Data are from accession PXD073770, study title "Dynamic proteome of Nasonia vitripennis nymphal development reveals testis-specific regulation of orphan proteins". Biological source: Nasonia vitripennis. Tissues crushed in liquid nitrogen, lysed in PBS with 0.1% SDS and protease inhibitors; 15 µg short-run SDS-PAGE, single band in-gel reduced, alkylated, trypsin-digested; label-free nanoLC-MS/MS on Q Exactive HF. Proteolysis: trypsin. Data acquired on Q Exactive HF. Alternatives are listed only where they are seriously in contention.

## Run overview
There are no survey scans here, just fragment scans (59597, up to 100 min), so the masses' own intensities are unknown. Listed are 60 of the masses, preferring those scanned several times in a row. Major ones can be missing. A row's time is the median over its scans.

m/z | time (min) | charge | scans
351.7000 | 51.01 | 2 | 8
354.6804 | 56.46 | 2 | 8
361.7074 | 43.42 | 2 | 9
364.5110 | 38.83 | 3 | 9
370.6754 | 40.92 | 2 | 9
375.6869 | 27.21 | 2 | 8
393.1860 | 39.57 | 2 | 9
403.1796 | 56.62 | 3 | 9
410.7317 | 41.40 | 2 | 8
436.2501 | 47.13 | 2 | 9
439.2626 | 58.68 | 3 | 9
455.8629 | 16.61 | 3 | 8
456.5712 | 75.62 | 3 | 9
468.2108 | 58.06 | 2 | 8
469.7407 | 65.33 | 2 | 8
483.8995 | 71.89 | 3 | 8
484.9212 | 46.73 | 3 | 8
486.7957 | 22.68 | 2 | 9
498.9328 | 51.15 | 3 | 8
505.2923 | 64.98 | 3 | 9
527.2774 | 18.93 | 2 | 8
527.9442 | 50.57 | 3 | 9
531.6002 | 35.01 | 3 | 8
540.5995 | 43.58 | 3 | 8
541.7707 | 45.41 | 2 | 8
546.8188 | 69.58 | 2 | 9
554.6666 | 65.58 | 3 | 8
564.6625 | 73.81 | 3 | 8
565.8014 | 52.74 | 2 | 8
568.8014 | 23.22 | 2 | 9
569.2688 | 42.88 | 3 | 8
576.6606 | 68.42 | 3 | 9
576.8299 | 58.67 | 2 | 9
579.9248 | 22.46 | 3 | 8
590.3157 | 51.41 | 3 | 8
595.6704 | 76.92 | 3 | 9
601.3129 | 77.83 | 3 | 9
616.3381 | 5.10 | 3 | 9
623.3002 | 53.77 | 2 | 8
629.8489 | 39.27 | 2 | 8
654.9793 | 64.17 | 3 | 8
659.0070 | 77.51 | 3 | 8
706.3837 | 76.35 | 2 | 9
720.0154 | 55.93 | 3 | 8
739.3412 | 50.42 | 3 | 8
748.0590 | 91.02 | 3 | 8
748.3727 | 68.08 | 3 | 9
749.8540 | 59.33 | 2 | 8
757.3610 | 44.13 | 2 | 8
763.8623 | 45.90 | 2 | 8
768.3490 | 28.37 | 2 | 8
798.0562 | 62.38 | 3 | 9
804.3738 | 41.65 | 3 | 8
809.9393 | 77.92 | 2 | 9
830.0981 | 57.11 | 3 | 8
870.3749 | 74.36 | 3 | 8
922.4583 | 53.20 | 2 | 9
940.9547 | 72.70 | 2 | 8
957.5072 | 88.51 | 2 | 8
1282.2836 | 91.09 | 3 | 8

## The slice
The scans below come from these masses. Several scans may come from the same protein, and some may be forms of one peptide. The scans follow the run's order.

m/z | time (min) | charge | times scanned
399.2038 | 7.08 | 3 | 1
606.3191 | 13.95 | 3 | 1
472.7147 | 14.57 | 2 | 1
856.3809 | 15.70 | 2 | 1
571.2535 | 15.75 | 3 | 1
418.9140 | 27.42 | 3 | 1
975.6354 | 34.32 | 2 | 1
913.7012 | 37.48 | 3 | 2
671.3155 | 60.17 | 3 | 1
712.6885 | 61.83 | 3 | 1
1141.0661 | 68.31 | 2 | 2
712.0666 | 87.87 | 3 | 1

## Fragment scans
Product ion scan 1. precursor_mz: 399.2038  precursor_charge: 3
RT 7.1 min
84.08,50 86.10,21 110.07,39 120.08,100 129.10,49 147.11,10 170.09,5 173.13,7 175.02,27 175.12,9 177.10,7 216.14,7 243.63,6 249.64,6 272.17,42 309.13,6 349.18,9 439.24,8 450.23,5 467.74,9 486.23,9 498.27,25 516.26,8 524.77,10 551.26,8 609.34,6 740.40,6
Peak assignments:
* 84.08 = immonium K-NH3
* 110.07 = immonium H
* 120.08 = immonium F
* 175.12 = y1
* 249.64 = y4++
* 272.17 = y2
* 309.13 = int. NGH
* 439.24 = y7++
* 467.74 = y8++
* 498.27 = y4
* 516.26 = y9-NH3++
* 524.77 = y9++
* 609.34 = y5-NH3
* 740.40 = y6
Match: FNGHNKPEPR
Match confidence: almost certain, 99%

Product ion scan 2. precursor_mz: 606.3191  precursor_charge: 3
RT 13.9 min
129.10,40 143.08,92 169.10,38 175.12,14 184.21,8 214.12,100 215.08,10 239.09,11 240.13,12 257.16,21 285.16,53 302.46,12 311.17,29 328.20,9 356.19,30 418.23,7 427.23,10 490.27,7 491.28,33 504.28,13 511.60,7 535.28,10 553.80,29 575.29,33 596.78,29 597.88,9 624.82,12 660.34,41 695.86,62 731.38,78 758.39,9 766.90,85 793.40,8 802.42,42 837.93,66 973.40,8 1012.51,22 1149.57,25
Peak assignments:
* 129.10 = y1-H2O
* 143.08 = b2
* 214.12 = b3
* 257.16 = a4
* 285.16 = b4
* 328.20 = a5
* 356.19 = b5
* 427.23 = b6
* 504.28 = y5
* 535.28 = y17+++
* 575.29 = y11++
* 624.82 = y12++
* 660.34 = y13++
* 695.86 = y14++
* 731.38 = y15++
* 758.39 = y16-NH3++
* 766.90 = y16++
* 793.40 = y17-H2O++
* 802.42 = y17++
* 837.93 = y18++
* 1012.51 = y10
* 1149.57 = y11
Match: AAAAAAAAVHSAHNVGGKDK
Match confidence: almost certain, 99%

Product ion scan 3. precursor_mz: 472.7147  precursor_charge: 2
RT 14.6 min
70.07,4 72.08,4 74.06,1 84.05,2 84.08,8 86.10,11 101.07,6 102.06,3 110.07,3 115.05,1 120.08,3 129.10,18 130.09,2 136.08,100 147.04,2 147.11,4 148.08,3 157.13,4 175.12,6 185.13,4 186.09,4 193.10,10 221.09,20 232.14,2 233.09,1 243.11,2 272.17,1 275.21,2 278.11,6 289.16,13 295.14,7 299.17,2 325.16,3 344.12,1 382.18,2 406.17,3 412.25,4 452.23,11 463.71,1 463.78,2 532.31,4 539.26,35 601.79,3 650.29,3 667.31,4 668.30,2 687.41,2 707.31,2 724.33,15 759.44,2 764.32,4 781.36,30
Peak assignments:
* 84.05 = immonium Q-NH3
* 101.07 = immonium Q
* 115.05 = int. GG
* 136.08 = immonium Y
* 175.12 = y1
* 186.09 = int. GQ
* 193.10 = a2
* 221.09 = b2
* 232.14 = y2
* 243.11 = int. GGQ
* 278.11 = b3
* 289.16 = y3
* 325.16 = y6-H2O++
* 382.18 = y8-H2O++
* 406.17 = b4
* 452.23 = y4
* 463.71 = parent-H2O++
* 539.26 = y5
* 650.29 = y6-NH3
* 667.31 = y6
* 707.31 = y7-NH3
* 724.33 = y7
* 764.32 = y8-NH3
* 781.36 = y8
Match: YGGQSYGGR
Match confidence: almost certain, 99%
Likely co-fragmented peptide: LANIAADKK [z=2] - y1 147.11, b2 185.13, y2 275.21, b3 299.17, b4 412.25, y5 532.31, y7 759.44

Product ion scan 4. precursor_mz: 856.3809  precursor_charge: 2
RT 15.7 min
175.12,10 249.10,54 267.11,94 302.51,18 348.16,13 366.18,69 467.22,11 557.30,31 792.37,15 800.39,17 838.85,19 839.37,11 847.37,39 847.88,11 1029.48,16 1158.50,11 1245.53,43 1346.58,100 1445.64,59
Peak assignments:
* 175.12 = y1
* 249.10 = b2-H2O
* 267.11 = b2
* 348.16 = b3-H2O
* 366.18 = b3
* 467.22 = b4
* 557.30 = y5
* 800.39 = y7
* 847.37 = parent-H2O++
* 1158.50 = y10
* 1245.53 = y11
* 1346.58 = y12
* 1445.64 = y13
Match: EHVTSENDNEGPVER
Match confidence: almost certain, 99%

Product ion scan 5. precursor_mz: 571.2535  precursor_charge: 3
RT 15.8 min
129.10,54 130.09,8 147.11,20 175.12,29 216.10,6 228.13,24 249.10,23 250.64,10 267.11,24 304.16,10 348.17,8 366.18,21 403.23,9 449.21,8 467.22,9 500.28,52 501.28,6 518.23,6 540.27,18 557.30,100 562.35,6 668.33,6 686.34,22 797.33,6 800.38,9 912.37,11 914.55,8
Same neutral mass as scan 4, at another charge and at about the same time. Shared peaks include that scan's b2, b3, b4, y1, y5 and y7.
Peak assignments:
* 175.12 = y1
* 249.10 = b2-H2O
* 250.64 = y4++
* 267.11 = b2
* 304.16 = y2
* 348.17 = b3-H2O
* 366.18 = b3
* 403.23 = y3
* 449.21 = b4-H2O
* 467.22 = b4
* 500.28 = y4
* 557.30 = y5
* 668.33 = y6-H2O
* 686.34 = y6
* 797.33 = b7
* 800.38 = y7
* 912.37 = b8
Match: EHVTSENDNEGPVER
Match confidence: almost certain, 99%

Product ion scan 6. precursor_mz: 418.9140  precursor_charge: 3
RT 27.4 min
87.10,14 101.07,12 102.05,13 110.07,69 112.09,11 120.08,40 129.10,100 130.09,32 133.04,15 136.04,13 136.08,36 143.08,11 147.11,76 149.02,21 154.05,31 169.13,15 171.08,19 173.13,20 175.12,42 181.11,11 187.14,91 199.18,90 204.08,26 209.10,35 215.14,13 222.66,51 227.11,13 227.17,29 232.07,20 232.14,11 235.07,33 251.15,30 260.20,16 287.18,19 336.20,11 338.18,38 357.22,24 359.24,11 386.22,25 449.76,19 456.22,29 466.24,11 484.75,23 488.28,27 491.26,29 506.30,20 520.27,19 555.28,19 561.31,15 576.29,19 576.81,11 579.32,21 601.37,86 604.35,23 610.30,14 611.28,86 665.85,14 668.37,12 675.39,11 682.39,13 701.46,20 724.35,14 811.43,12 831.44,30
Peak assignments:
* 102.05 = immonium E
* 112.09 = immonium R-NH3
* 175.12 = y1
* 222.66 = y3++
* 227.11 = b2-NH3
* 287.18 = y4++
* 357.22 = b3
* 449.76 = y7++
* 506.30 = y8++
* 682.39 = b6
* 811.43 = b7
Match: SRLPVEELRR
Match confidence: highly likely, 90%

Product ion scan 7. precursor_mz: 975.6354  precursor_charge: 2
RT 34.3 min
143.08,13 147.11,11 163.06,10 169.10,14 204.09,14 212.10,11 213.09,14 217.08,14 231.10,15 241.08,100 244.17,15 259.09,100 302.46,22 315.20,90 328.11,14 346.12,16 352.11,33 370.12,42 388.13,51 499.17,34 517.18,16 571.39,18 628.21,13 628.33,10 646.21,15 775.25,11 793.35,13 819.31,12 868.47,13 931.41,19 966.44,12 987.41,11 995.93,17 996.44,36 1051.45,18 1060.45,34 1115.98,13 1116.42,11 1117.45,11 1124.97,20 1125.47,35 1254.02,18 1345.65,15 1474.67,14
Peak assignments: no ion series assigned
Match: unidentified

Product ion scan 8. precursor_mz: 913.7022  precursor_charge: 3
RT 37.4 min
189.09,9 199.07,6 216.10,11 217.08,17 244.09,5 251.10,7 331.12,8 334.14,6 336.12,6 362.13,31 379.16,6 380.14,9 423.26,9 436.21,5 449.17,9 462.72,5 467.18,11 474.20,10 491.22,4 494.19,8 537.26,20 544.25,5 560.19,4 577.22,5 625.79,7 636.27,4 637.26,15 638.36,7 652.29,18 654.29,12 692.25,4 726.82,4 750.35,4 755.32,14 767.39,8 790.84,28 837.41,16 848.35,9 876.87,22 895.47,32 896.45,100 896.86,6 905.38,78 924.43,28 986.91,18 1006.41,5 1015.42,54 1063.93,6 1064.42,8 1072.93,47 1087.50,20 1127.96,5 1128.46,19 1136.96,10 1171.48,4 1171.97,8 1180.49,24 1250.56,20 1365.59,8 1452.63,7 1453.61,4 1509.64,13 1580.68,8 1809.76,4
Peak assignments:
* 189.09 = a2
* 199.07 = b2-H2O
* 216.10 = int. SQ
* 217.08 = b2
* 244.09 = int. QD
* 251.10 = int. YS
* 331.12 = int. SQD
* 336.12 = int. DGY
* 362.13 = b3-H2O
* 379.16 = int. YSQ
* 380.14 = b3
* 436.21 = y4
* 449.17 = b4-H2O
* 462.72 = y9++
* 467.18 = b4
* 494.19 = int. YSQD
* 537.26 = y5
* 544.25 = y10++
* 577.22 = b5-H2O
* 625.79 = y11++
* 652.29 = y6
* 692.25 = b6-H2O
* 726.82 = y13++
* 755.32 = y14++
* 790.84 = y15++
* 837.41 = y8
* 848.35 = y16++
* 876.87 = y17++
* 896.86 = y18-NH3++
* 905.38 = y18++
* 924.43 = y9
* 986.91 = y19++
* 1006.41 = y20-H2O++
* 1015.42 = y20++
* 1063.93 = y21-H2O++
* 1064.42 = y21-NH3++
* 1072.93 = y21++
* 1087.50 = y10
* 1127.96 = y22-H2O++
* 1128.46 = y22-NH3++
* 1136.96 = y22++
* 1171.48 = y23-H2O++
* 1171.97 = y23-NH3++
* 1180.49 = y23++
* 1250.56 = y11
* 1365.59 = y12
* 1452.63 = y13
* 1509.64 = y14
* 1580.68 = y15
* 1809.76 = y18
Match: DTYSQDGYGGDAGSDYYSGKDTSSSR
Match confidence: almost certain, 99%

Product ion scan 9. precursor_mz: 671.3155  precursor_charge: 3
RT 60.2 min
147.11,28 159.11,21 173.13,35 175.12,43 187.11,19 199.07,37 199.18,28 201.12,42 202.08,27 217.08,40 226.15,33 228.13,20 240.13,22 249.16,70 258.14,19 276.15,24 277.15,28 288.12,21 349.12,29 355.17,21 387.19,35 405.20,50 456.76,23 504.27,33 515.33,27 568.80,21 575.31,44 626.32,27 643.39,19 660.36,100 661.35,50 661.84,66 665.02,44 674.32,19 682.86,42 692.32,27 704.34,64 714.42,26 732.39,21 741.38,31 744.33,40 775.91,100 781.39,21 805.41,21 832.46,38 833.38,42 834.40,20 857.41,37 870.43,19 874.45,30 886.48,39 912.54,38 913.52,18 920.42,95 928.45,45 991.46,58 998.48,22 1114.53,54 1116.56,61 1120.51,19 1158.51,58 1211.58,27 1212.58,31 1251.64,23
Peak assignments:
* 147.11 = y1
* 249.16 = a2
* 258.14 = y2-H2O
* 276.15 = y2
* 277.15 = b2
* 288.12 = int. ATD
* 387.19 = y3-H2O
* 405.20 = y3
* 504.27 = y4
* 575.31 = y5
* 674.32 = b6-H2O
* 692.32 = b6
* 704.34 = y6
* 805.41 = b7
* 833.38 = y7
* 874.45 = b8-H2O
* 920.42 = y8
* 991.46 = y9
* 1120.51 = y10
Match: YIQATDLSEASEEAVEEK
Match confidence: almost certain, 99%

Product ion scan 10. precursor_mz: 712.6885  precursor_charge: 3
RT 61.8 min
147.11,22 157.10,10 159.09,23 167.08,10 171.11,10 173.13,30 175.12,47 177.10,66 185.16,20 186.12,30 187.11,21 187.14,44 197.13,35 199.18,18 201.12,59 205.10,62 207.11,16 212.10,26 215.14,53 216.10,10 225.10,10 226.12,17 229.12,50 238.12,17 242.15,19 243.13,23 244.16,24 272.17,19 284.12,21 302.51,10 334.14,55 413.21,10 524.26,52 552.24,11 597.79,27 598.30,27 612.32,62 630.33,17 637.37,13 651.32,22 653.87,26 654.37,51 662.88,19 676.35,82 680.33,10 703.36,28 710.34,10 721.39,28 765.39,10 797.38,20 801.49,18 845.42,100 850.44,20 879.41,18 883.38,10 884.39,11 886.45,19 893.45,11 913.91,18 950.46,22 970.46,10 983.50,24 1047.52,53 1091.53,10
Peak assignments:
* 147.11 = y1
* 159.09 = immonium W
* 177.10 = a2
* 205.10 = b2
* 207.11 = y3++
* 334.14 = b3
* 413.21 = y3
* 845.42 = y15++
* 893.45 = y16-NH3++
Match: GFEIPNEGSSGHLLVWHEK
Match confidence: highly likely, 90%

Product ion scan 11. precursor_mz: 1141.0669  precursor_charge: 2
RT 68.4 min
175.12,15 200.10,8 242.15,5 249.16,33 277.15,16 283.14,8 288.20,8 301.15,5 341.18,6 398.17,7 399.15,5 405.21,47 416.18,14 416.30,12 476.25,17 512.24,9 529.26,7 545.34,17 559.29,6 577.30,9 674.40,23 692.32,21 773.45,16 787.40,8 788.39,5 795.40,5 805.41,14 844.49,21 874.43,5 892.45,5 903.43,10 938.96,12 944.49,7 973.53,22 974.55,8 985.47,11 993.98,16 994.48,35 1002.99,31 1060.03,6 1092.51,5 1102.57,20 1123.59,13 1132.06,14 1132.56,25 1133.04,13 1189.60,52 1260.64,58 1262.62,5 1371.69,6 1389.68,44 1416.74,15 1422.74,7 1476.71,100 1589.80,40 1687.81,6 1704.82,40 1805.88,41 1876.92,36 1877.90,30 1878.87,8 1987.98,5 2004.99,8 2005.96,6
Compared with scan 9, this peptide measures about 269.19 Da heavier. The peaks in common include scan 9's b2, b6 and b7. Shifted by that mass: scan 9's y2 to 545.34 (y4 here), y4 to 773.45 (y6 here), y5 to 844.49 (y7 here), y6 to 973.53 (y8 here), y7 to 1102.57 (y9 here).
Peak assignments:
* 175.12 = y1
* 200.10 = int. QA
* 242.15 = int. IQ
* 249.16 = a2
* 277.15 = b2
* 283.14 = int. QAT-H2O
* 288.20 = y2
* 301.15 = int. QAT
* 405.21 = b3
* 416.18 = int. QATD
* 416.30 = y3
* 476.25 = b4
* 545.34 = y4
* 559.29 = b5-H2O
* 577.30 = b5
* 692.32 = b6
* 773.45 = y6
* 787.40 = b7-H2O
* 795.40 = y14++
* 805.41 = b7
* 844.49 = y7
* 874.43 = b8-H2O
* 892.45 = b8
* 903.43 = y16++
* 938.96 = y17++
* 973.53 = y8
* 993.98 = y18-H2O++
* 994.48 = y18-NH3++
* 1002.99 = y18++
* 1092.51 = b10
* 1102.57 = y9
* 1132.06 = parent-H2O++
* 1132.56 = parent-NH3++
* 1189.60 = y10
* 1260.64 = y11
* 1371.69 = y12-H2O
* 1389.68 = y12
* 1476.71 = y13
* 1589.80 = y14
* 1687.81 = y15-NH3
* 1704.82 = y15
* 1805.88 = y16
* 1876.92 = y17
* 2004.99 = y18
Match: YIQATDLSEASEEAVEEKLR
Match confidence: almost certain, 99%

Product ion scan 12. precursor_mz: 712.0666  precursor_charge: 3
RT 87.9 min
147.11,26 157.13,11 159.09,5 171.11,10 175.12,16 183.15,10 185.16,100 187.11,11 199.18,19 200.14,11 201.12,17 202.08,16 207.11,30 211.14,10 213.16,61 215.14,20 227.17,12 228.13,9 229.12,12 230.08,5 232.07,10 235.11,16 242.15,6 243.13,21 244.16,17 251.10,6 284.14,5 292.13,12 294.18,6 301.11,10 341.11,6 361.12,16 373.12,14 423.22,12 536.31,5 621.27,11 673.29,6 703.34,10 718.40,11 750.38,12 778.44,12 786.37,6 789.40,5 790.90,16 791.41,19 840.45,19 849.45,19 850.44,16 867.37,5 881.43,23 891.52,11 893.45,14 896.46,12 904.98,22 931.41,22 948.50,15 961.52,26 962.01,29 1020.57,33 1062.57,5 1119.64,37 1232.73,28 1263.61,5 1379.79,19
Peak assignments:
* 147.11 = y1
* 185.16 = a2
* 199.18 = int. LL-CO
* 200.14 = int. LN-CO
* 201.12 = int. VE-CO
* 202.08 = int. ND-CO
* 213.16 = b2
* 227.17 = int. LL
* 228.13 = int. LN
* 229.12 = int. VE
* 230.08 = int. ND
* 423.22 = y3
* 536.31 = y4
* 778.44 = y6
* 840.45 = y14++
* 891.52 = y7
* 896.46 = y15-NH3++
* 904.98 = y15++
* 961.52 = y16++
* 1020.57 = y8
* 1119.64 = y9
* 1232.73 = y10
* 1379.79 = y11
Match: VLLENDAFLVELNKLFEK
Match confidence: almost certain, 99%

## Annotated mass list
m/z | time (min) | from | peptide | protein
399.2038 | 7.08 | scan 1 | FNGHNKPEPR | Signal recognition particle 14 kDa protein (A0A7M7QUV7)
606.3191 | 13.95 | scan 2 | AAAAAAAAVHSAHNVGGKDK | RalBP1-associated Eps domain-containing protein 1 (A0A7M7Q6Q1)
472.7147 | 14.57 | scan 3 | YGGQSYGGR | RRM domain-containing protein (A0A7M7Q5Y7)
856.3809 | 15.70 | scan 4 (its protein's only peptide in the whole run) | EHVTSENDNEGPVER | Phosphatidylinositol 3,4,5-trisphosphate 3-phosphatase and dual-specificity protein phosphatase PTEN (A0A7M7PX23) (rests on one peptide)
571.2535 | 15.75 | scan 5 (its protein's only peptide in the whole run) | EHVTSENDNEGPVER | Phosphatidylinositol 3,4,5-trisphosphate 3-phosphatase and dual-specificity protein phosphatase PTEN (A0A7M7PX23) (rests on one peptide)
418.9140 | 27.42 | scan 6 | SRLPVEELRR | RalBP1-associated Eps domain-containing protein 1 (A0A7M7Q6Q1)
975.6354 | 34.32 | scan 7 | unlabelled | -
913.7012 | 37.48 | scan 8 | DTYSQDGYGGDAGSDYYSGKDTSSSR | RRM domain-containing protein (A0A7M7Q5Y7)
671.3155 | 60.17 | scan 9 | YIQATDLSEASEEAVEEK | ADF-H domain-containing protein (A0A7M7LJ61)
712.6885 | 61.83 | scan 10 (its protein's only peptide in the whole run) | GFEIPNEGSSGHLLVWHEK | Actin-related protein 2/3 complex subunit 5 (A0A7M7LUL6) (rests on one peptide)
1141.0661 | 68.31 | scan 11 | YIQATDLSEASEEAVEEKLR | ADF-H domain-containing protein (A0A7M7LJ61)
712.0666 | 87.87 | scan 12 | VLLENDAFLVELNKLFEK | Signal recognition particle 14 kDa protein (A0A7M7QUV7)

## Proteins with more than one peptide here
- Scans 1 and 12: 2 peptides of Signal recognition particle 14 kDa protein (107981247, A0A7M7QUV7). These scans cover residues 2-19 and 33-42 of its 108 residues.
- Scans 2 and 6: 2 peptides of RalBP1-associated Eps domain-containing protein 1 (A0A7M7Q6Q1). These scans cover residues 271-280 and 371-390 of its 691 residues.
- Scans 3 and 8: 2 peptides of RRM domain-containing protein (A0A7M7Q5Y7). These scans cover residues 131-139 and 147-172 of its 191 residues.
- Scans 9 and 11: 2 peptides of ADF-H domain-containing protein (100113672, A0A7M7LJ61). These scans cover residues 124-143 of its 148 residues.